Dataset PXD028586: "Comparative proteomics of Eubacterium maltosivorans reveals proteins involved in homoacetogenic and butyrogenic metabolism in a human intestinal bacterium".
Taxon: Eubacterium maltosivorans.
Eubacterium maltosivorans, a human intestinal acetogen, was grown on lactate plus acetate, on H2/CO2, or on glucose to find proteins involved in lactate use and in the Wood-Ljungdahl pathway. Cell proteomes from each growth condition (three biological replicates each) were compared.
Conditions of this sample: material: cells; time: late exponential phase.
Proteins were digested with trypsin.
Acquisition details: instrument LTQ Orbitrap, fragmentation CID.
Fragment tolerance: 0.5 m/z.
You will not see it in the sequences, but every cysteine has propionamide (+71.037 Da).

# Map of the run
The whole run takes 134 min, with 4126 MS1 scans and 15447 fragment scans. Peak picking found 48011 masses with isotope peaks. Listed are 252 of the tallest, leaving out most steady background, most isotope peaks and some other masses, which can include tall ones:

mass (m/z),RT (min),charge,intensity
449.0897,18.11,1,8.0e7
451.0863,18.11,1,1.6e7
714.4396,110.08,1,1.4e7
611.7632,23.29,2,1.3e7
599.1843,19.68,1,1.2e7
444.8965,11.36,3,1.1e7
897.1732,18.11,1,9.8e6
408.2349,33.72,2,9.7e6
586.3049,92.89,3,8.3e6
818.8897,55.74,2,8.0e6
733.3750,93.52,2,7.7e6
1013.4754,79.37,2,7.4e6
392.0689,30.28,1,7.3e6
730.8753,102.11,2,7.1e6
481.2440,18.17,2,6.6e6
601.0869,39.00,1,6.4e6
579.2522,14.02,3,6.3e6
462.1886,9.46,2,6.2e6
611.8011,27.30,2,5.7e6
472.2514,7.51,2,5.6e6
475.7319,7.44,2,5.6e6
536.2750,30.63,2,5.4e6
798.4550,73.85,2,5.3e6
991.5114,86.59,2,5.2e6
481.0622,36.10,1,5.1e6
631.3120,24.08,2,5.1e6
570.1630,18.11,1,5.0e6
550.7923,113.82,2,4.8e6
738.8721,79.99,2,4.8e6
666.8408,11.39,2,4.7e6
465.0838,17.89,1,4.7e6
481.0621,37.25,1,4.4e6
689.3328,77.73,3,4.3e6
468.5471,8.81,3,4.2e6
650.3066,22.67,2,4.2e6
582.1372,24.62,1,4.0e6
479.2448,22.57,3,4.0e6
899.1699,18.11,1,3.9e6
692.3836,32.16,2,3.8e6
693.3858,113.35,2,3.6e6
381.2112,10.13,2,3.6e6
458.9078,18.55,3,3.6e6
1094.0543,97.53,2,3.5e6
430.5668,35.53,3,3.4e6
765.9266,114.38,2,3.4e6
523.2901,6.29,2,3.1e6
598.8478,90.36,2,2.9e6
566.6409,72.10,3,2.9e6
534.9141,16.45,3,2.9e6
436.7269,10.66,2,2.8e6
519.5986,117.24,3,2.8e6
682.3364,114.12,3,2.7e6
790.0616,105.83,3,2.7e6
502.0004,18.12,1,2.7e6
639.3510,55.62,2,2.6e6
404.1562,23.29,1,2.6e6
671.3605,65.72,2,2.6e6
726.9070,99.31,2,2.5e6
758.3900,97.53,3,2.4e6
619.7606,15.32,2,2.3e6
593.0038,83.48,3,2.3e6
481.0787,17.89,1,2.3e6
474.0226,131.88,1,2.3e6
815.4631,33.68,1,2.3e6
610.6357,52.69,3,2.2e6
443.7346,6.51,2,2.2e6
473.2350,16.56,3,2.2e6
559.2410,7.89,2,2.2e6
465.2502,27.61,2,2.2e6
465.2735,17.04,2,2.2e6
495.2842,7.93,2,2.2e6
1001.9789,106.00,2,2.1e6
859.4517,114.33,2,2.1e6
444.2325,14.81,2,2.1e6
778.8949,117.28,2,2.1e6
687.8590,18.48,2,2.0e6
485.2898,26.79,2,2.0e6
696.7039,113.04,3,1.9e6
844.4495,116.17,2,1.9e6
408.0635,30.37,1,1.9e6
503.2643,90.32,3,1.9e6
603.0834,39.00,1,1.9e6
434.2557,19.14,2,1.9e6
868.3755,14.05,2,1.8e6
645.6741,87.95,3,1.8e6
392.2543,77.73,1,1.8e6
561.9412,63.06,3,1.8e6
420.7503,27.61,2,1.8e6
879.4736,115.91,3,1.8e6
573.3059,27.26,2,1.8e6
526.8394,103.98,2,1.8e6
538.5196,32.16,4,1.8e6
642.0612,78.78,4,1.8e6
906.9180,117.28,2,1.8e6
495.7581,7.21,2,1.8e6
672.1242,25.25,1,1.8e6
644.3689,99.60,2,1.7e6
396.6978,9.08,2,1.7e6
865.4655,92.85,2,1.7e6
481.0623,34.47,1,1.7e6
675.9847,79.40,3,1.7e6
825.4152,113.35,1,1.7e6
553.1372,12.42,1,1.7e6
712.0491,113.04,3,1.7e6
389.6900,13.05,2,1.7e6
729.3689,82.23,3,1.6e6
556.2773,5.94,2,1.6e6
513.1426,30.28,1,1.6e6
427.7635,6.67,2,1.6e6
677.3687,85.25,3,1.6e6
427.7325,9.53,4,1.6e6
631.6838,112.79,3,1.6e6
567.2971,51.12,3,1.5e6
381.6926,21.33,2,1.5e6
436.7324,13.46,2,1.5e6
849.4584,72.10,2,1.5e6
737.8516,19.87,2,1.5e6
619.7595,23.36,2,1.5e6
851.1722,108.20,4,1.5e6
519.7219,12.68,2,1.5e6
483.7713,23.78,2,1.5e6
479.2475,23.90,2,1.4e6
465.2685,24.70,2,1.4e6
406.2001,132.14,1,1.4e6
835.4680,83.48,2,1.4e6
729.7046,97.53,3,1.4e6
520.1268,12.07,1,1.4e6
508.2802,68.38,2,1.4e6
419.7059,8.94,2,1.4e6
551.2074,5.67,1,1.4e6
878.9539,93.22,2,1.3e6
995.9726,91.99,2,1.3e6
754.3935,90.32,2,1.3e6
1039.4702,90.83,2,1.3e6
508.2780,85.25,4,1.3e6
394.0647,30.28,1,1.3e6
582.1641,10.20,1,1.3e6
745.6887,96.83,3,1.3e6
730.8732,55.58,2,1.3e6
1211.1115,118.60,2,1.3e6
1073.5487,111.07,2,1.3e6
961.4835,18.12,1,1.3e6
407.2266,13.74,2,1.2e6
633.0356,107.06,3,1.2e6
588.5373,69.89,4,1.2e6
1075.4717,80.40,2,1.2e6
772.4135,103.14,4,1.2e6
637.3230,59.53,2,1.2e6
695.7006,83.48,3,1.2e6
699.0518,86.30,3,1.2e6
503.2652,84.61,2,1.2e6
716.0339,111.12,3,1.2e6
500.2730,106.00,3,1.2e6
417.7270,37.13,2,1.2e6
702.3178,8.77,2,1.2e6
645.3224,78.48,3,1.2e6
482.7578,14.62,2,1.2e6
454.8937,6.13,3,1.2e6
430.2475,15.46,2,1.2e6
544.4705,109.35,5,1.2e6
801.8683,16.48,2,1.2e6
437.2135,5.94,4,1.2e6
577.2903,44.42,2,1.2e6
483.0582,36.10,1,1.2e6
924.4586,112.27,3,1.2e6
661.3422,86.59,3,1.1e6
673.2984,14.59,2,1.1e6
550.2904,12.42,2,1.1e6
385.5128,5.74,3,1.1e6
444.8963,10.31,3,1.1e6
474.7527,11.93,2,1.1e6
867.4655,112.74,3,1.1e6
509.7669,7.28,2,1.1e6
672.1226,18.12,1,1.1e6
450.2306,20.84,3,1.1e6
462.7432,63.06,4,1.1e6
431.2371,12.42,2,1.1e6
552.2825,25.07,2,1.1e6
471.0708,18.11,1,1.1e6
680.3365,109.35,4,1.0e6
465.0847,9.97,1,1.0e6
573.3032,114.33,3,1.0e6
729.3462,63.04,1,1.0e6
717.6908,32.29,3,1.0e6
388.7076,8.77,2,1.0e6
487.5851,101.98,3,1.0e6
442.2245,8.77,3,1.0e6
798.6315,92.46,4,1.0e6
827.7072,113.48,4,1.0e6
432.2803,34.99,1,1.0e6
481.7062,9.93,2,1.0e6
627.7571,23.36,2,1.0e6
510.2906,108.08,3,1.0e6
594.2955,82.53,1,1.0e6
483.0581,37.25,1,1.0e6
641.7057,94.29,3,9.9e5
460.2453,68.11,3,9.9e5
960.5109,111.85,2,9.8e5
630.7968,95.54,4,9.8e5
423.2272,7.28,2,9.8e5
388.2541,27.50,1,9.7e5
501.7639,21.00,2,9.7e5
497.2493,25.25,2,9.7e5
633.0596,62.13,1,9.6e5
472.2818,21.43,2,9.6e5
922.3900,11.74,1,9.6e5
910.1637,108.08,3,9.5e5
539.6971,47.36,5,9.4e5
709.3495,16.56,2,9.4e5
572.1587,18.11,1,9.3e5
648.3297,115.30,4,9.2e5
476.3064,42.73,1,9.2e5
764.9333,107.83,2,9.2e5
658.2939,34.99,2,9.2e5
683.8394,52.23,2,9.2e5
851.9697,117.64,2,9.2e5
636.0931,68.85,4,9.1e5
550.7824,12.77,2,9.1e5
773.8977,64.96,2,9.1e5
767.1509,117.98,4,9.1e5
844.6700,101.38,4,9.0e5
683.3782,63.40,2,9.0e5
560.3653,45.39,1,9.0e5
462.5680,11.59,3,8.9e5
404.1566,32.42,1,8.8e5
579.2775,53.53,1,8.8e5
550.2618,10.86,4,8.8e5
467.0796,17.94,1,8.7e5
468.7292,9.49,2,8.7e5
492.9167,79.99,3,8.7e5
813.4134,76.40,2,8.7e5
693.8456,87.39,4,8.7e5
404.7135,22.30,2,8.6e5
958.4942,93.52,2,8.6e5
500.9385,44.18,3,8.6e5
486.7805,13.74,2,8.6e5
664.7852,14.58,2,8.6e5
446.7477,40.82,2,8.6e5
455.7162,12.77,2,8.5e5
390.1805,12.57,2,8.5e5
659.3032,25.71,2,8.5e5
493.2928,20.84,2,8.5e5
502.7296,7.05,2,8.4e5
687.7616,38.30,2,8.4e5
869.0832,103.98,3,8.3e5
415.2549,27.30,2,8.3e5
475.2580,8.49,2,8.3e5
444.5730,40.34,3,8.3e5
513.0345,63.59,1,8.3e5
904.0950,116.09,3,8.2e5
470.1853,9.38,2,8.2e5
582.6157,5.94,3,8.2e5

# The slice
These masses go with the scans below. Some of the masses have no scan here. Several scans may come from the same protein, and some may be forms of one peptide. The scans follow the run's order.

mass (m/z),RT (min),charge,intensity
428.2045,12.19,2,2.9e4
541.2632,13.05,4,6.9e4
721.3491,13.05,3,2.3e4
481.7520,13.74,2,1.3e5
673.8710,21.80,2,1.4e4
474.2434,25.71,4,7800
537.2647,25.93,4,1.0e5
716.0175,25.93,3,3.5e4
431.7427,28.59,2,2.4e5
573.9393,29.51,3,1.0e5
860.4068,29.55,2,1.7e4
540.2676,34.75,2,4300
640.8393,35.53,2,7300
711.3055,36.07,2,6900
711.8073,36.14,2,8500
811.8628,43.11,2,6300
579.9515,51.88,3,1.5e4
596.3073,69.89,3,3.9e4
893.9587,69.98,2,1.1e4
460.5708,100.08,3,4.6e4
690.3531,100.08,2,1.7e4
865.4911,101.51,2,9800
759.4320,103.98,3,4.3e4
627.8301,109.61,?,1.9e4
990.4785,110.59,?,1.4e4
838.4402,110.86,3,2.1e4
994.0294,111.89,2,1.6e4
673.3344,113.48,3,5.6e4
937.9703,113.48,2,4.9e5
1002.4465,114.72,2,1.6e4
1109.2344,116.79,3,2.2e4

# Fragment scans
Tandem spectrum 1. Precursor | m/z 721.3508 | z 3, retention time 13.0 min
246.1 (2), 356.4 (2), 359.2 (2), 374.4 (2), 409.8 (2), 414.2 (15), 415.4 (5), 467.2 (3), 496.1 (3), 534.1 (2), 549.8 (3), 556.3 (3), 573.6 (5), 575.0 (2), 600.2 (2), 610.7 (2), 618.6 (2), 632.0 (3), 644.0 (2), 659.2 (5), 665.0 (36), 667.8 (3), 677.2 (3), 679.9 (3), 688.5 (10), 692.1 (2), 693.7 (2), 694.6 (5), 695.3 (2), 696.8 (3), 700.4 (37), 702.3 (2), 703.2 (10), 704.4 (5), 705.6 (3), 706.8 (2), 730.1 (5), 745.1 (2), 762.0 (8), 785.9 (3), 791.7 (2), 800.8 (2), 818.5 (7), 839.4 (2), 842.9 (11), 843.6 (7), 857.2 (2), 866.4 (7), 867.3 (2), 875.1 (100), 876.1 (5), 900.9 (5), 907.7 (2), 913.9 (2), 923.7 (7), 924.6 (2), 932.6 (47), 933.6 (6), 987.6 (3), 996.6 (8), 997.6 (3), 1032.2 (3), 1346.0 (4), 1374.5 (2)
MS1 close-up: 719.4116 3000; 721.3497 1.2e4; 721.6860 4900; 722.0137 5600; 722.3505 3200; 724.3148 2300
ID: VAKDPENM(+15.99)TNLDACKAQAR (prob. 99%)
Protein: 2-methylserine hydroxymethyltransferase (mshmt, A0A4P9CBU7)
Peak identities: 409.8 (y7++), 414.2 (b4), 415.4 (b4 isotope), 665.0 (y17+++), 688.5 (y18+++), 762.0 (y13++), 818.5 (y7), 875.1 (y15++), 932.6 (y16++), 996.6 (y17++), 1032.2 (y18++)

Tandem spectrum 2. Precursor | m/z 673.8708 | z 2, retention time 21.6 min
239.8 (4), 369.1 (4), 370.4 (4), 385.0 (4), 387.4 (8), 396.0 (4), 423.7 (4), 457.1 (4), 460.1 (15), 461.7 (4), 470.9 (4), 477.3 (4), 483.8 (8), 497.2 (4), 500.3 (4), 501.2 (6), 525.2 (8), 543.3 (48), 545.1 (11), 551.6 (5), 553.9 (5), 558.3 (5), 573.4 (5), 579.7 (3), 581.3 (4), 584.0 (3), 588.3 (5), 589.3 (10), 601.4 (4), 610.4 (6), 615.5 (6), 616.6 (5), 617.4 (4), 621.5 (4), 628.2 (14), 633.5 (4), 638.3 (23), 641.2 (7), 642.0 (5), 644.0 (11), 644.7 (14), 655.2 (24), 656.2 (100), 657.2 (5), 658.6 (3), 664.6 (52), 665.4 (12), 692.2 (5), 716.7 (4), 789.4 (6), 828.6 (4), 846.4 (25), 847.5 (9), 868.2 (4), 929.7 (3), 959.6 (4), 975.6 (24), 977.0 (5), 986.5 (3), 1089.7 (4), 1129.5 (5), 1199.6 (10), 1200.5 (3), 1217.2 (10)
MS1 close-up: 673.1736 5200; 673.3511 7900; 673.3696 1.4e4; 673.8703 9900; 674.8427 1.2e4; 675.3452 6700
ID: LGSLEGSEINKAK as its M+1 isotope (prob. 99%)
Protein: Tyrosine--tRNA ligase (tyrS, A0A4P9C8D3)
Peak identities: 423.7 (y8++), 460.1 (y4), 500.3 (b5), 545.1 (y10++), 573.4 (y5), 588.3 (y11++), 664.6 (prec-H2O++), 789.4 (y7), 846.4 (y8), 847.5 (y8 isotope), 975.6 (y9), 1199.6 (b12), 1200.5 (b12 isotope)

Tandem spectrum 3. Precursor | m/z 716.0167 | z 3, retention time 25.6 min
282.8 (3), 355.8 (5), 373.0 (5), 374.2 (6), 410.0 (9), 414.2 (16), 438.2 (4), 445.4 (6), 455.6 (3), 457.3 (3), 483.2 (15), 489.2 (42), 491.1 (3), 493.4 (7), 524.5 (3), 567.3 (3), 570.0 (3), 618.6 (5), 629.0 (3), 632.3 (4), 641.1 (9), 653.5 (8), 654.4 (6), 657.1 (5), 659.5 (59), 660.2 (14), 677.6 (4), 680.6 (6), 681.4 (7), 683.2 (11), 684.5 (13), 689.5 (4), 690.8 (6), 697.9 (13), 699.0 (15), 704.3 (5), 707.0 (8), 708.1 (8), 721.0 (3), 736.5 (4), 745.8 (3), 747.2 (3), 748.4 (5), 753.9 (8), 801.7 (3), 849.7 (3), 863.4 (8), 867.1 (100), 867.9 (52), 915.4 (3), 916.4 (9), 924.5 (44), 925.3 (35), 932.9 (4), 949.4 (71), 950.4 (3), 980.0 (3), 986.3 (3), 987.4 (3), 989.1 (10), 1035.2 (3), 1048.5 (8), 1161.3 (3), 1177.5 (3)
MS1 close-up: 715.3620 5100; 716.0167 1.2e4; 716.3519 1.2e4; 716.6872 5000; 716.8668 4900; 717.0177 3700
Compared with scan 1, the neutral mass is about 16.00 Da lighter. Shared peaks include that scan's b4 and y7++. Moved by the same mass, divided by the ion's charge: scan 1's y13++ to 753.9, y15++ to 867.1, y16++ to 924.5, y17+++ to 659.5, y18+++ to 683.2.
ID: VAKDPENMTNLDACKAQAR (prob. 90%)
Protein: 2-methylserine hydroxymethyltransferase (mshmt, A0A4P9CBU7)
Peak identities: 410.0 (y7++), 414.2 (b4), 445.4 (y4), 483.2 (a5), 653.5 (y17-H2O+++), 659.5 (y17+++), 683.2 (y18+++), 753.9 (y13++), 867.1 (y15++), 916.4 (y8-NH3), 924.5 (y16++)

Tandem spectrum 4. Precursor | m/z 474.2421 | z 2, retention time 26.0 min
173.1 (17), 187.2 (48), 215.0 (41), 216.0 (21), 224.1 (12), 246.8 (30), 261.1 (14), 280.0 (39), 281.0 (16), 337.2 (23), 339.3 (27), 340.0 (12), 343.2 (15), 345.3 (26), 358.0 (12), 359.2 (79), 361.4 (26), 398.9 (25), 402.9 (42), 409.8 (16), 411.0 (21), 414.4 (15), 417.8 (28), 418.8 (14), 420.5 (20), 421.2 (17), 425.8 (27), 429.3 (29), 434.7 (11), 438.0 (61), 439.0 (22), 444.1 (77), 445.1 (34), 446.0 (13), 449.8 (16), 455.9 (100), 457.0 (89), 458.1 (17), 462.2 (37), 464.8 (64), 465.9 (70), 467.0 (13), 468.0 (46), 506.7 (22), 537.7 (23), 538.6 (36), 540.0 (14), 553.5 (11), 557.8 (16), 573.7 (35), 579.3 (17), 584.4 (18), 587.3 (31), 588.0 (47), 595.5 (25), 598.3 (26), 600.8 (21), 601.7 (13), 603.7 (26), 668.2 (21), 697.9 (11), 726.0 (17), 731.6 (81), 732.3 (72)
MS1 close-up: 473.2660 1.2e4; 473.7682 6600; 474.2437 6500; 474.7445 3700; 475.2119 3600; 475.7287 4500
ID: no confident match

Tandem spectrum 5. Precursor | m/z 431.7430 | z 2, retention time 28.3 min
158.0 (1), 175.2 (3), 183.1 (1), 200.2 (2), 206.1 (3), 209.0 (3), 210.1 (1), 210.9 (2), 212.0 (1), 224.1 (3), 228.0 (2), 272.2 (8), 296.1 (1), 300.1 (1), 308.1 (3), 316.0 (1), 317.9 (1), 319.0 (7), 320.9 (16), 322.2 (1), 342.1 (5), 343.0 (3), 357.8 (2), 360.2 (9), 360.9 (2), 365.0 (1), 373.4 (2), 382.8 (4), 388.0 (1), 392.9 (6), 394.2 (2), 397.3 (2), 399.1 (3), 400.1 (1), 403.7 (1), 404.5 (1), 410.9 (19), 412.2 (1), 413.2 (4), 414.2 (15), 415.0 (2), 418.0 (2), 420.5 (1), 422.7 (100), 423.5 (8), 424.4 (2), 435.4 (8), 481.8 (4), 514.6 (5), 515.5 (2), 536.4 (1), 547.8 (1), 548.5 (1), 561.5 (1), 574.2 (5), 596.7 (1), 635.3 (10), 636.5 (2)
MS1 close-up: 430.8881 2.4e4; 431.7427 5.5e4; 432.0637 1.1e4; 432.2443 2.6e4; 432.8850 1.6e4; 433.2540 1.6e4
ID: QVSIYPR (prob. 95%)
Protein: Large ribosomal subunit protein bL27 (rpmA, A0A4P9C449)
Peak identities: 175.2 (y1), 200.2 (a2), 272.2 (y2), 422.7 (prec-H2O++), 435.4 (y3), 635.3 (y5), 636.5 (y5 isotope)

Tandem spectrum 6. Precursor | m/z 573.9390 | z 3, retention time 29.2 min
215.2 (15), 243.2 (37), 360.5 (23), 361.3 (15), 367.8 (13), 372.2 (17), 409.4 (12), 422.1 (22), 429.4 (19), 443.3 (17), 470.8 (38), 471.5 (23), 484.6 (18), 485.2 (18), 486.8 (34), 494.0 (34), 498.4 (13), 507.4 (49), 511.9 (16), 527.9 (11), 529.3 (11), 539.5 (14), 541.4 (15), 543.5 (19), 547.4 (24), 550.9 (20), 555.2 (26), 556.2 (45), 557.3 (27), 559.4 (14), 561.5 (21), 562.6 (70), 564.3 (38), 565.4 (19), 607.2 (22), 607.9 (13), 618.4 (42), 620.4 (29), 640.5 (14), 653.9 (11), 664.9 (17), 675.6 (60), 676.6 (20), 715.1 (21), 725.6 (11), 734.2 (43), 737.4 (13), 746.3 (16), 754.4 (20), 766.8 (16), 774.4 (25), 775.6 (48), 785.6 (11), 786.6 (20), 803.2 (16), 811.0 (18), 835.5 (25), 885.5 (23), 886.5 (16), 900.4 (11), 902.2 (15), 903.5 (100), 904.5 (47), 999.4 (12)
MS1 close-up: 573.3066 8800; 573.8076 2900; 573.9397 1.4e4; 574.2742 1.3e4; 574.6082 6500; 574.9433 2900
Against scan 1, the neutral mass is about 442.24 Da lighter. Shifted by that mass, divided by the ion's charge: scan 1's y15++ to 653.9 (y11++ here), y17++ to 775.6 (y13++ here), y18++ to 811.0 (y14++ here).
ID: VAKDPENMTNLDACK (prob. 99%)
Protein: 2-methylserine hydroxymethyltransferase (mshmt, A0A4P9CBU7)
Peak identities: 367.8 (y6++), 443.3 (b8++), 494.0 (b9++), 507.4 (y4), 550.9 (b10++), 620.4 (y5), 640.5 (b6), 653.9 (y11++), 664.9 (b12++), 754.4 (b7), 775.6 (y13++), 811.0 (y14++), 835.5 (y7), 885.5 (b8), 886.5 (b8 isotope)

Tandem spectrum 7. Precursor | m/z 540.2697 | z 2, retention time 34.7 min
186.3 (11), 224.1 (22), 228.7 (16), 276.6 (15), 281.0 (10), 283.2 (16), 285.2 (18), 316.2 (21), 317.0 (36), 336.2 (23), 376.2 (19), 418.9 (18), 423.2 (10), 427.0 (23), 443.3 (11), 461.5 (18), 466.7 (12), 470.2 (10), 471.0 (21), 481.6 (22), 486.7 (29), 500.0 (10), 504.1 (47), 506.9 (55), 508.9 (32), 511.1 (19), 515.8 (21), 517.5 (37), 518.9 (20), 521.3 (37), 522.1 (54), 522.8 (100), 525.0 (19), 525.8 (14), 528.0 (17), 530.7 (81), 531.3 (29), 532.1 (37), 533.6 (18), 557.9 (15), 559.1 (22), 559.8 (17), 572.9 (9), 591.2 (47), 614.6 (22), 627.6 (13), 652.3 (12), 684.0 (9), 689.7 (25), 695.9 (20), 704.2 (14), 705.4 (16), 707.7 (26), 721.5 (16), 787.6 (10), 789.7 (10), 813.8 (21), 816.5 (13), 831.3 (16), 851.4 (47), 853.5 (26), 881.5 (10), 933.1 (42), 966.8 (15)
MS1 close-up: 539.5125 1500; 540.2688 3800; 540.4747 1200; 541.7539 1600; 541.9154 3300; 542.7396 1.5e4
ID: IDM(+15.99)ISDIEK (prob. 99%)
Protein: Ribose 5-phosphate isomerase B (rpiB, A0A4P9C8J3)
Peak identities: 376.2 (b3), 504.1 (y4), 531.3 (prec-H2O++), 532.1 (prec-NH3++), 591.2 (y5), 704.2 (y6), 851.4 (y7), 933.1 (b8)

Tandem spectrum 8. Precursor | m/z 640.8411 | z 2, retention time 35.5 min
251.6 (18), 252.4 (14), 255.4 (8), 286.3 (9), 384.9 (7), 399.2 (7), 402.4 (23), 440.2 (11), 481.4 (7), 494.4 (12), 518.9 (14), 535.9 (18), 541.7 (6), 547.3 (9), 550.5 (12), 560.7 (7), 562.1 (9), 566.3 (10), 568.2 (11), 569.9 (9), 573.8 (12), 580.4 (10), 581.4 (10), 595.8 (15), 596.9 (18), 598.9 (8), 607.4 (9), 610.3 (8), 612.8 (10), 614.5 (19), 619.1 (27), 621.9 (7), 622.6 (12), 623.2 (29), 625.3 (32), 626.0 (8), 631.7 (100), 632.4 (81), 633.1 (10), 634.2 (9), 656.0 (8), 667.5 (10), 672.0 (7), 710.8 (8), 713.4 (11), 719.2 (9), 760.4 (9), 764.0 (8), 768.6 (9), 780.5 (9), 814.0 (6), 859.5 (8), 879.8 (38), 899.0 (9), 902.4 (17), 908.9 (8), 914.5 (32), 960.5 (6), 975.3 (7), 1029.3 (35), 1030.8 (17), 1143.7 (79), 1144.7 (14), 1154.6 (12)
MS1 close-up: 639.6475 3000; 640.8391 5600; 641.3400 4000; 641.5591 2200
ID: HNDSNVLVLGGR (prob. 99%)
Protein: Ribose 5-phosphate isomerase B (rpiB, A0A4P9C8J3)
Peak identities: 402.4 (y4), 568.2 (b5), 614.5 (y6), 631.7 (prec-H2O++), 667.5 (b6), 713.4 (y7), 780.5 (b7), 879.8 (b8), 914.5 (y9), 1029.3 (y10), 1143.7 (y11), 1144.7 (y11 isotope)

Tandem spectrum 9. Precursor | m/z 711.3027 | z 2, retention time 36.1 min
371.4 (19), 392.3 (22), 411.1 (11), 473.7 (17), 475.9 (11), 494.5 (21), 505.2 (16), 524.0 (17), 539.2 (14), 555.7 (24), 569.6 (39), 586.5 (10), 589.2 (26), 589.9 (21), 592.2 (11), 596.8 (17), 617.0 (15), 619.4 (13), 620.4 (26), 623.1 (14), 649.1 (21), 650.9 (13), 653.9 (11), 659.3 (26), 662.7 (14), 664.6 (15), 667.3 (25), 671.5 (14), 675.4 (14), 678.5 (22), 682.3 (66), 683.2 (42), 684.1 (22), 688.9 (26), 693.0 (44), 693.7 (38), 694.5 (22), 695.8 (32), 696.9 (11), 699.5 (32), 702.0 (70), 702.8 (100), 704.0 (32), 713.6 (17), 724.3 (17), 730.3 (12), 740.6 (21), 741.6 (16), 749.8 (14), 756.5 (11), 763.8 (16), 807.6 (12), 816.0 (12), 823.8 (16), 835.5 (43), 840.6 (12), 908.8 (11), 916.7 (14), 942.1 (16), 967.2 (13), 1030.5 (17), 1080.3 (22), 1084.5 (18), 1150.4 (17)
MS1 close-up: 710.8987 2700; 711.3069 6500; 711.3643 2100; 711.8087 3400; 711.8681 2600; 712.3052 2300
Against scan 6, this peptide measures about 298.20 Da lighter. The peaks in common include that scan's y5, y7 and y11++.
ID: DPENMTNLDACK (prob. 90%)
Protein: 2-methylserine hydroxymethyltransferase (mshmt, A0A4P9CBU7)
Peak identities: 392.3 (y3), 620.4 (y5), 653.9 (y11++), 702.8 (prec-H2O++), 835.5 (y7), 1030.5 (b9), 1084.5 (b10-NH3)

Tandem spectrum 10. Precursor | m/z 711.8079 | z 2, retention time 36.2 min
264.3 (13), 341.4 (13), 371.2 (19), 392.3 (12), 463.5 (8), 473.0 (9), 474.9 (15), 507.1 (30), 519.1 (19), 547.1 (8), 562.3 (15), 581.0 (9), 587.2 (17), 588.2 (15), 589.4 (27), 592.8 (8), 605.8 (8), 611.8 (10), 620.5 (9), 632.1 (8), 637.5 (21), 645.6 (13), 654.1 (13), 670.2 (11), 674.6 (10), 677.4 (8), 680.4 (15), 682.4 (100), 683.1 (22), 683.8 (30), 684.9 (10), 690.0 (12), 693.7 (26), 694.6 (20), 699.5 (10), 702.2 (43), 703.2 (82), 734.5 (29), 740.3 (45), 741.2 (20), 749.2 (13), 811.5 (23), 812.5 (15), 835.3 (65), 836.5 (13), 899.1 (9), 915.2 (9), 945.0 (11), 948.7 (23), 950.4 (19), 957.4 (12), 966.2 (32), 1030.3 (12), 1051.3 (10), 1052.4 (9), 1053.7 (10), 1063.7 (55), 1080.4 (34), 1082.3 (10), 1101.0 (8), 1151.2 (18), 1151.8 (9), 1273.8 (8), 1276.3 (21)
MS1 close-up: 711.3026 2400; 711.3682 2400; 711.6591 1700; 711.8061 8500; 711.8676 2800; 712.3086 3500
ID: DPENMTNLDACK as its M+1 isotope (prob. 99%)
Protein: 2-methylserine hydroxymethyltransferase (mshmt, A0A4P9CBU7)
Peak identities: 507.1 (y4), 587.2 (b5), 670.2 (b6-H2O), 702.2 (prec-H2O++), 703.2 (prec-NH3++), 835.3 (y7), 836.5 (y7 isotope), 915.2 (b8), 1030.3 (b9), 1080.4 (y9)

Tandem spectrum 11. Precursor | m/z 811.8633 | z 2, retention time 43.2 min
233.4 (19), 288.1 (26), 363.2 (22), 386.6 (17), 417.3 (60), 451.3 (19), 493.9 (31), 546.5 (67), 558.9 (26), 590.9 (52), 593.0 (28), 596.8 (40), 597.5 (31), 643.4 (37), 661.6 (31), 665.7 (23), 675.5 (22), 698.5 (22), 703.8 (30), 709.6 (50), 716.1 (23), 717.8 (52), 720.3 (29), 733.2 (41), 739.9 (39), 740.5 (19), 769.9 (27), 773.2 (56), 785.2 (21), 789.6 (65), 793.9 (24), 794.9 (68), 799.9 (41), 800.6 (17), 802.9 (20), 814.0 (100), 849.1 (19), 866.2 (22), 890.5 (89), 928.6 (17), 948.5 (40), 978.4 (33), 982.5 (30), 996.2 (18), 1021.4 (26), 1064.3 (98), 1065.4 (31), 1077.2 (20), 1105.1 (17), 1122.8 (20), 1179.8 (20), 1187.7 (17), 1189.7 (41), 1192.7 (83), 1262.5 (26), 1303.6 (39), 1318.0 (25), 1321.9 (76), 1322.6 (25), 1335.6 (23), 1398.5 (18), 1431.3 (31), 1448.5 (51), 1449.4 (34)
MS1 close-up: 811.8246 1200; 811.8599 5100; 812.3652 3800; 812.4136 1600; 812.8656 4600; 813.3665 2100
ID: GMIEQCTNEEEIR (prob. 99%)
Protein: Tyrosine--tRNA ligase (tyrS, A0A4P9C8D3)
Peak identities: 288.1 (y2), 417.3 (y3), 546.5 (y4), 596.8 (y9++), 661.6 (y10++), 675.5 (y5), 717.8 (y11++), 733.2 (b6), 789.6 (y6), 802.9 (prec-H2O++), 890.5 (y7), 948.5 (b8), 1064.3 (y8), 1065.4 (y8 isotope), 1192.7 (y9), 1321.9 (y10), 1335.6 (b11)

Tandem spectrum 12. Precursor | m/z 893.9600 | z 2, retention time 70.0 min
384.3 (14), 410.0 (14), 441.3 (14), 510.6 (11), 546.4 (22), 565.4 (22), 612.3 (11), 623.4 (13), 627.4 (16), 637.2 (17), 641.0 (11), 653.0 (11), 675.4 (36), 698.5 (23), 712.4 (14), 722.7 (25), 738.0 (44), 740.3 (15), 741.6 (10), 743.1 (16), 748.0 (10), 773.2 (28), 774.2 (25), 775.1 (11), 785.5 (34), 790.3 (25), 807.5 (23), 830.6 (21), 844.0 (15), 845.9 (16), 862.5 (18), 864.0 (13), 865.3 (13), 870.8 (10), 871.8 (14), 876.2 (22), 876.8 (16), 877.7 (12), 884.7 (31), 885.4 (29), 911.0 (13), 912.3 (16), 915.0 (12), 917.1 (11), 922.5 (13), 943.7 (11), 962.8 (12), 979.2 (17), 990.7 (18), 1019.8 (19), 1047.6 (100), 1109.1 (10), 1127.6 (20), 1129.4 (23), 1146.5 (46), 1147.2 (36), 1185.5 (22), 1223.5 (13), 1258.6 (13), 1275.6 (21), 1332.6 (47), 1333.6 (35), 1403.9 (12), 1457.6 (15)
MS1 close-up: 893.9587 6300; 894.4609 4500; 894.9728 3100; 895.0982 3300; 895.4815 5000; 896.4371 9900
ID: GAIAAAGEVGTVDEWGKR (prob. 99%)
Protein: Small ribosomal subunit protein bS6 (rpsF, A0A4V1GM68)
Peak identities: 384.3 (b5), 546.4 (y4), 623.4 (b8-H2O), 675.4 (y5), 738.0 (y14++), 740.3 (b9), 790.3 (y6), 884.7 (prec-H2O++), 990.7 (y8), 1047.6 (y9), 1146.5 (y10), 1223.5 (b14-H2O), 1275.6 (y11), 1332.6 (y12), 1333.6 (y12 isotope), 1403.9 (y13)

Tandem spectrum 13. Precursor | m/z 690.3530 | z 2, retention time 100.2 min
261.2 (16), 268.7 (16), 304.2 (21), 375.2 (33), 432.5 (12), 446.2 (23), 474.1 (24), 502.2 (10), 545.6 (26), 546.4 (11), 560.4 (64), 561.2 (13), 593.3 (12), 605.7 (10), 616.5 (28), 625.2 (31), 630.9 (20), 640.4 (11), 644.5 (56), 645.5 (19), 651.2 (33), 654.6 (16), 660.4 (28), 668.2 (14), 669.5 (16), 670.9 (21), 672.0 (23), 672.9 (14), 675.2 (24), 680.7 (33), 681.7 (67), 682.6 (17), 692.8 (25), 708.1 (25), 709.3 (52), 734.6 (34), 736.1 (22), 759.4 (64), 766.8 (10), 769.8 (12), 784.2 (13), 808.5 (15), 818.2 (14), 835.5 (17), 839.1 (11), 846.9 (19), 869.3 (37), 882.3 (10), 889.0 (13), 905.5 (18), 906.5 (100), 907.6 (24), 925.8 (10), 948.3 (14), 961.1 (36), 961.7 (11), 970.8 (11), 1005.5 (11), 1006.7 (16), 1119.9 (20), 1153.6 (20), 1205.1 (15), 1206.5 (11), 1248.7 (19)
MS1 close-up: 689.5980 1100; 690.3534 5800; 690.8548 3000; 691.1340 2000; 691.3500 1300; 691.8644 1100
ID: MENVFDVLKER (prob. 99%)
Protein: Tyrosine--tRNA ligase (tyrS, A0A4P9C8D3)
Peak identities: 261.2 (b2), 304.2 (y2), 375.2 (b3), 446.2 (a4), 474.1 (b4), 560.4 (y9++), 593.3 (a5), 625.2 (y10++), 644.5 (y5), 645.5 (y5 isotope), 681.7 (prec-H2O++), 759.4 (y6), 835.5 (b7), 906.5 (y7), 907.6 (y7 isotope), 1005.5 (y8), 1248.7 (y10)

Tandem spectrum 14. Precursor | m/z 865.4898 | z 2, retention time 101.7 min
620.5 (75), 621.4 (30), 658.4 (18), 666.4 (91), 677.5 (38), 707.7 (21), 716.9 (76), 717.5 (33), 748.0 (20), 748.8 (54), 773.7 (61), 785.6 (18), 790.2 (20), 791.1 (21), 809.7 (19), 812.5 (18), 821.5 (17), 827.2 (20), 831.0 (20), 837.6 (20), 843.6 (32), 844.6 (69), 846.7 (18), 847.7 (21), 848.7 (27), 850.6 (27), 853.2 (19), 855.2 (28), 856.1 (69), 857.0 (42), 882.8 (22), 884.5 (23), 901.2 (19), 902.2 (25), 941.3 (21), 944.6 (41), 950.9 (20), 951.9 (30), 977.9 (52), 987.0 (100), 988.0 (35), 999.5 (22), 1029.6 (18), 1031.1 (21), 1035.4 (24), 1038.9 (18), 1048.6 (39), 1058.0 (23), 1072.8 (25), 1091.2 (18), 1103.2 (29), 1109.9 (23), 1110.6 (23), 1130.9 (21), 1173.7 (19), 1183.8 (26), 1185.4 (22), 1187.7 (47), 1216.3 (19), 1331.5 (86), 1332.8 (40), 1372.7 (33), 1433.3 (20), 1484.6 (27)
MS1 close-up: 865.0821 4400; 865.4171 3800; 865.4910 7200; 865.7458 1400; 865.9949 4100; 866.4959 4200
ID: ALITPADFKDDAIIVK (prob. 99%)
Protein: Tyrosine--tRNA ligase (tyrS, A0A4P9C8D3)
Peak identities: 658.4 (y6), 666.4 (y12++), 716.9 (y13++), 773.7 (y7 or y14++), 1048.6 (y9), 1072.8 (b10), 1187.7 (b11), 1331.5 (y12)

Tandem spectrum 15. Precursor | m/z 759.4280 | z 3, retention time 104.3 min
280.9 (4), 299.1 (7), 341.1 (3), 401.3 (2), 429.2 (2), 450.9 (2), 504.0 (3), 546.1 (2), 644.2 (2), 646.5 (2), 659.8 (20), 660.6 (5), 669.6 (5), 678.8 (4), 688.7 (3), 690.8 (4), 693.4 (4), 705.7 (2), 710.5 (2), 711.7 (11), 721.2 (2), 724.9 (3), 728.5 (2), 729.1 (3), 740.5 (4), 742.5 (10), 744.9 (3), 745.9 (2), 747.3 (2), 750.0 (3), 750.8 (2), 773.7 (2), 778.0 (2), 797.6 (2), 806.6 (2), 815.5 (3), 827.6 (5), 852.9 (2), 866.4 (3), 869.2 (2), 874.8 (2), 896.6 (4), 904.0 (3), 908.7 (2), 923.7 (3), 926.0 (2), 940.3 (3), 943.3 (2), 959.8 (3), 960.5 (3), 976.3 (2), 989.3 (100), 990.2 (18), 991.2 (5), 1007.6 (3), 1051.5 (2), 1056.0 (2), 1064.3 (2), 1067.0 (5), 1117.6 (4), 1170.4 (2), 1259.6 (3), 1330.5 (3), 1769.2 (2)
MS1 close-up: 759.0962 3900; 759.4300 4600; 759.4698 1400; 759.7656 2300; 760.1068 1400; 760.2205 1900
ID: AAGVPIIVAINKIDKEGANPER as its M+1 isotope (prob. 85%); else AAGVPIIVAINKIDKEGAN(+0.98)PER (prob. 5%)
Protein: Translation initiation factor IF-2 (infB, A0A2A5TGH2)
Peak identities, assuming the first: 299.1 (b4), 659.8 (y18+++), 688.7 (b14++), 711.7 (y20+++), 742.5 (y13++), 778.0 (y14++), 827.6 (y15++), 989.3 (y18++), 1067.0 (y20++)

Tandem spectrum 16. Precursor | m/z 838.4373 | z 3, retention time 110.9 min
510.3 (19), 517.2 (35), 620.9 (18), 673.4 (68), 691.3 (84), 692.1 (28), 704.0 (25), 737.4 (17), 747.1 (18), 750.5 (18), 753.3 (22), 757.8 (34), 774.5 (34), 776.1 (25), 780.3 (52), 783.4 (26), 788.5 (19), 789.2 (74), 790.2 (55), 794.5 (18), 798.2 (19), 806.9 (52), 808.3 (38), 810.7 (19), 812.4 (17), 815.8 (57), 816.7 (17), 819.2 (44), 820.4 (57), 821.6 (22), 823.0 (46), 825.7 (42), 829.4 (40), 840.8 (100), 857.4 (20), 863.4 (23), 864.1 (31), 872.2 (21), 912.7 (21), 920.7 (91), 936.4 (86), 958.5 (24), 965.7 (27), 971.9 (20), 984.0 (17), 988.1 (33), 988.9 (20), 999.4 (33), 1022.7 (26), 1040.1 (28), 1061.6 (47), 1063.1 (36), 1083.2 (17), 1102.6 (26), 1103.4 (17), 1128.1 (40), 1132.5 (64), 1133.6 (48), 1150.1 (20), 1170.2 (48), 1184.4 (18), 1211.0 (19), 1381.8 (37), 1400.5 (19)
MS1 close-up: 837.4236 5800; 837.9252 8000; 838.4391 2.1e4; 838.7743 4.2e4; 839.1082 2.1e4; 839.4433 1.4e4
ID: IEHDSIGALPVPVDAYYGVQTLR (prob. 90%)
Protein: aspartate ammonia-lyase (aspA, A0A4P9C9A2)
Peak identities: 517.2 (y4), 673.4 (y6), 691.3 (y12++), 757.8 (b15++ or y21+++), 789.2 (y14++), 936.4 (b9), 999.4 (y8), 1063.1 (b20++), 1132.5 (b11), 1133.6 (b11 isotope), 1170.2 (b22++), 1381.8 (y12)

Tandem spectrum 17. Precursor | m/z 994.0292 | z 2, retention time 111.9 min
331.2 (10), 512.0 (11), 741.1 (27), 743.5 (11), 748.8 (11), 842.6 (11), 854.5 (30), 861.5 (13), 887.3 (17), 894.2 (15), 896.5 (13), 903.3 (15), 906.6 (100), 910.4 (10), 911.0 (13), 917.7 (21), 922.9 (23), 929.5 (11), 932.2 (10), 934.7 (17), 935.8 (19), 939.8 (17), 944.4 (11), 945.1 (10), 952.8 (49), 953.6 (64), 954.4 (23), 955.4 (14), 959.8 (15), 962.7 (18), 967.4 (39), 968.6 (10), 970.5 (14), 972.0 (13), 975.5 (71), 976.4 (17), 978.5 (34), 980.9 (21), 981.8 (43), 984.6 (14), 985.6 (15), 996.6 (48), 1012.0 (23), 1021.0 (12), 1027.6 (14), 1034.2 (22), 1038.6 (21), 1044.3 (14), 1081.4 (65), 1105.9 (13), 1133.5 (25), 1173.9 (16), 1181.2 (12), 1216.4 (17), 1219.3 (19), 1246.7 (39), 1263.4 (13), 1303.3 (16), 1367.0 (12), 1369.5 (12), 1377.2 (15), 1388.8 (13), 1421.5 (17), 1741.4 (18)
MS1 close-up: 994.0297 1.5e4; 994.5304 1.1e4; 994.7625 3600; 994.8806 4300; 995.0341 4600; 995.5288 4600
ID: TQIEGLVIVQPSVFGDER (prob. 60%)
Protein: dTDP-4-dehydrorhamnose 3,5-epimerase (rfbC, A0A4P9C7W0), if the peptide is right
Peak identities: 512.0 (b5-NH3), 741.1 (b7), 854.5 (b8), 906.6 (y8), 953.6 (b9), 1034.2 (y9), 1081.4 (b10), 1133.5 (y10), 1246.7 (y11)

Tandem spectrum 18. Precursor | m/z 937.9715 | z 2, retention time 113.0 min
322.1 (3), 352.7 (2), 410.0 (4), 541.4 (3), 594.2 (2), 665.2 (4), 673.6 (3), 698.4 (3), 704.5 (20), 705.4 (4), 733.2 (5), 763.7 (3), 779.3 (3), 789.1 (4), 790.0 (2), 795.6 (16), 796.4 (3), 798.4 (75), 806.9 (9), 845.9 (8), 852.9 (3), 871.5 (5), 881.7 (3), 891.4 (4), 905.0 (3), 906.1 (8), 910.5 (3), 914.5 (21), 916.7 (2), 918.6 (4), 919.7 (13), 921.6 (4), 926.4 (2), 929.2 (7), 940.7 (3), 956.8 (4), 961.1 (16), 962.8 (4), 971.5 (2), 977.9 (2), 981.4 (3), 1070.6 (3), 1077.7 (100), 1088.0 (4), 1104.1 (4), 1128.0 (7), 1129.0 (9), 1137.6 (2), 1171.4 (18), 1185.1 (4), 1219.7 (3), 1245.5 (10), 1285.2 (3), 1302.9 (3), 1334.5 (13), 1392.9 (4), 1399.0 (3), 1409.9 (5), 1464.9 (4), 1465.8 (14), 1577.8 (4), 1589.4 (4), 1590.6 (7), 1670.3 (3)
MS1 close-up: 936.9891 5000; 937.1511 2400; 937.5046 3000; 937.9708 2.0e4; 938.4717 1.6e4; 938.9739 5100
ID: ALISRYPLYPAGYFED (prob. 99%)
Protein: 2-methylserine hydroxymethyltransferase (mshmt, A0A4P9CBU7)
Peak identities: 410.0 (y3), 541.4 (b5), 704.5 (b6), 705.4 (b6 isotope), 798.4 (y7), 806.9 (b14++), 845.9 (y14++), 914.5 (b8), 961.1 (y8), 1077.7 (b9), 1171.4 (y10), 1245.5 (b11), 1334.5 (y11), 1465.8 (b13), 1577.8 (y13)

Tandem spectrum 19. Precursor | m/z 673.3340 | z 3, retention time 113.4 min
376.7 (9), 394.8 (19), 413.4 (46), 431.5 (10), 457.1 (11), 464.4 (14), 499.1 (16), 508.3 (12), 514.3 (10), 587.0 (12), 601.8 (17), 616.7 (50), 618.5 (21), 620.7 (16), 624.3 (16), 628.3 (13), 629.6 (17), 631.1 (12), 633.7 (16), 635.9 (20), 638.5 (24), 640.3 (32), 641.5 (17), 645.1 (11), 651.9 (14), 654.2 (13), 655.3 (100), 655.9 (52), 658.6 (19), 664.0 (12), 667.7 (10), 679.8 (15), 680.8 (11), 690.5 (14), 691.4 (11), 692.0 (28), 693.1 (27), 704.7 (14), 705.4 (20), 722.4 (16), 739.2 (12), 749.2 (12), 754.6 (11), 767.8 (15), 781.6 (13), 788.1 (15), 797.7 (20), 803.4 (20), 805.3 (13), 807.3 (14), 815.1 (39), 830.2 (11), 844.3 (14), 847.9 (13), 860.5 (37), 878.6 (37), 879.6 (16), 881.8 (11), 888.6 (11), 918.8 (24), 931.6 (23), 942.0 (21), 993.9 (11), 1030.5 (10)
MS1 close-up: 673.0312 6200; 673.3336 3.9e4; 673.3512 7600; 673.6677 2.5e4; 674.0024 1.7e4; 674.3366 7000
ID: IGKNEIVAYIEEHMKDE (prob. 99%)
Protein: FAD/NAD(P)-binding oxidoreductase (CPZ25_014625, A0A4P9CA88)
Peak identities: 413.4 (b8++ or b4), 616.7 (y15+++), 655.3 (b6), 749.2 (b13++), 754.6 (b7), 803.4 (y13++), 860.5 (y14++), 878.6 (b15++), 1030.5 (y8)

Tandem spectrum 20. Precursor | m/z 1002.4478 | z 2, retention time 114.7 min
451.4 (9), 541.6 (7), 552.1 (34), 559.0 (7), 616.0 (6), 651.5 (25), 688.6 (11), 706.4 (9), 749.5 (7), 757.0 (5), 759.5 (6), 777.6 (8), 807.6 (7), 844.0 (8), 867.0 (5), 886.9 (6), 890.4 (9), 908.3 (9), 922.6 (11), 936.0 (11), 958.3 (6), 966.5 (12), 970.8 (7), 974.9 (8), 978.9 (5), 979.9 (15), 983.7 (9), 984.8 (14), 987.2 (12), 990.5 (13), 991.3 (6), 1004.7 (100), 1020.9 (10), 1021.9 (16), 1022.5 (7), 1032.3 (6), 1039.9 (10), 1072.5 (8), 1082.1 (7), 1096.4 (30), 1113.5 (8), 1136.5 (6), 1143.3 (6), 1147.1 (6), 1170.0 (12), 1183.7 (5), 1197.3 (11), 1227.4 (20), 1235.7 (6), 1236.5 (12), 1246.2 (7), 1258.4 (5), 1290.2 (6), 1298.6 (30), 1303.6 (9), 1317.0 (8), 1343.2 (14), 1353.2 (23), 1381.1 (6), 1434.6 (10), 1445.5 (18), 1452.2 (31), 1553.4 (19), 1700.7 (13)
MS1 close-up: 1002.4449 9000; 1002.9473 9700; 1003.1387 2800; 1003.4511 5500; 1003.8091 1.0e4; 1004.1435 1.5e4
ID: GGDDTLFAMCDGVVTFER (prob. 99%)
Protein: Large ribosomal subunit protein bL27 (rpmA, A0A4P9C449)
Peak identities: 552.1 (y4), 559.0 (b6), 706.4 (b7), 890.4 (b9-H2O), 908.3 (b9), 1096.4 (y9), 1197.3 (b11), 1227.4 (y10), 1236.5 (b12-H2O), 1298.6 (y11), 1353.2 (b13), 1434.6 (b14-H2O), 1445.5 (y12), 1452.2 (b14), 1553.4 (b15), 1700.7 (b16)

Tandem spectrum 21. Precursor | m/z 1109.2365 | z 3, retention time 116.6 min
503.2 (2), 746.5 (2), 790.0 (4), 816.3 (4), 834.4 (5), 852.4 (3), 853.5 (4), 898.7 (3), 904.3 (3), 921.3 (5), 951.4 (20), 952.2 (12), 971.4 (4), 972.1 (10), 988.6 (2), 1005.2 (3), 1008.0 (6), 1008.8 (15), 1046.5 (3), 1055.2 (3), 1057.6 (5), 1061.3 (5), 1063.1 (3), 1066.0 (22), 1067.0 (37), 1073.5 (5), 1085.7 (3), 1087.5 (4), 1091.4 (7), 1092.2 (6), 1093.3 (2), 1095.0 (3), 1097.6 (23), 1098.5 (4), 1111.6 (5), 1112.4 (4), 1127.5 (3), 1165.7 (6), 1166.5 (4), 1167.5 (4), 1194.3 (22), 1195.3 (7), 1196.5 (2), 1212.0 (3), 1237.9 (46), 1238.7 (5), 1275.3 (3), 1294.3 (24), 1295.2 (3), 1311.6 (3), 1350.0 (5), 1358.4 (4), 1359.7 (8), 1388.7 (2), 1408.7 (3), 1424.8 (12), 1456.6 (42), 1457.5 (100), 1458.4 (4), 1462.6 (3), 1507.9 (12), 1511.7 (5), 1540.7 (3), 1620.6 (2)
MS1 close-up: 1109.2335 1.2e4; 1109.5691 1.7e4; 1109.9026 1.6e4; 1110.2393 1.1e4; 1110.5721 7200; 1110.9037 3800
ID: AGPSTPVEISGLSDIPVAGDDFIVLENEKEAR (prob. 99%)
Protein: Translation initiation factor IF-2 (infB, A0A2A5TGH2)
Peak identities: 503.2 (y4), 746.5 (y6), 834.4 (b9-H2O), 852.4 (b9), 951.4 (y17++), 988.6 (y8), 1008.0 (y18++), 1066.0 (y19++), 1067.0 (y30+++), 1087.5 (y9), 1165.7 (y21++), 1194.3 (y22++), 1237.9 (y23++), 1294.3 (y24++), 1311.6 (b14), 1424.8 (b15), 1456.6 (y27++)

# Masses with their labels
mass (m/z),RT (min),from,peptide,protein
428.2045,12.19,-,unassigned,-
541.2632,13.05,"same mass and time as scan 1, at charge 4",VAKDPENM(+15.99)TNLDACKAQAR,mshmt
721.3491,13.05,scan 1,VAKDPENM(+15.99)TNLDACKAQAR,mshmt
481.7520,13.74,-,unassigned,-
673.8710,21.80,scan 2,LGSLEGSEINKAK as its M+1 isotope,tyrS
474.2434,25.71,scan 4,unassigned,-
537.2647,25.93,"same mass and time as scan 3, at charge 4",VAKDPENMTNLDACKAQAR,mshmt
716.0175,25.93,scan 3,VAKDPENMTNLDACKAQAR,mshmt
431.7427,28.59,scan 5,QVSIYPR,rpmA
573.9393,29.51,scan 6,VAKDPENMTNLDACK,mshmt
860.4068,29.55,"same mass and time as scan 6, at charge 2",VAKDPENMTNLDACK,mshmt
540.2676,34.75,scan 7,IDM(+15.99)ISDIEK,rpiB
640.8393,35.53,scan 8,HNDSNVLVLGGR,rpiB
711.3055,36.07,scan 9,DPENMTNLDACK,mshmt
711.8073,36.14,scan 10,DPENMTNLDACK as its M+1 isotope,mshmt
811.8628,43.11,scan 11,GMIEQCTNEEEIR,tyrS
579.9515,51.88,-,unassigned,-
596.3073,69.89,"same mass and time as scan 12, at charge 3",GAIAAAGEVGTVDEWGKR,rpsF
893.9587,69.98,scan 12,GAIAAAGEVGTVDEWGKR,rpsF
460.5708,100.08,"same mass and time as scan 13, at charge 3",MENVFDVLKER,tyrS
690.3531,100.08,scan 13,MENVFDVLKER,tyrS
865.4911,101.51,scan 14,ALITPADFKDDAIIVK,tyrS
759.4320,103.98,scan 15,AAGVPIIVAINKIDKEGANPER as its M+1 isotope,infB
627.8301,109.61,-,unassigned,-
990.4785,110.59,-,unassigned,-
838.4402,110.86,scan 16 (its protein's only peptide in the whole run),IEHDSIGALPVPVDAYYGVQTLR,aspA (rests on one peptide)
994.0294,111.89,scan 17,TQIEGLVIVQPSVFGDER (uncertain),"rfbC, if the peptide is right"
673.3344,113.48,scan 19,IGKNEIVAYIEEHMKDE,FAD/NAD(P)-binding oxidoreductase (A0A4P9CA88)
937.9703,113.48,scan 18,ALISRYPLYPAGYFED,mshmt
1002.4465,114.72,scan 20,GGDDTLFAMCDGVVTFER,rpmA
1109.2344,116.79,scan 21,AGPSTPVEISGLSDIPVAGDDFIVLENEKEAR,infB

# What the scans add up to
- Scans 1, 3, 6, 9, 10 and 18: 4 peptides of 2-methylserine hydroxymethyltransferase (mshmt, A0A4P9CBU7). These scans cover residues 384-418 of its 418 residues.
- Scans 2, 11, 13 and 14: 4 peptides of Tyrosine--tRNA ligase (tyrS, A0A4P9C8D3). These scans cover residues 1-24, 279-291 and 381-396 of its 408 residues.
- Scans 5 and 20: 2 peptides of Large ribosomal subunit protein bL27 (rpmA, A0A4P9C449). These scans cover residues 62-79 and 86-92 of its 95 residues.
- Scans 7 and 8: 2 peptides of Ribose 5-phosphate isomerase B (rpiB, A0A4P9C8J3). These scans cover residues 98-109 and 137-145 of its 149 residues.
- Scans 15 and 21: 2 peptides of Translation initiation factor IF-2 (infB, A0A2A5TGH2). These scans cover residues 406-427 and 538-569 of its 806 residues.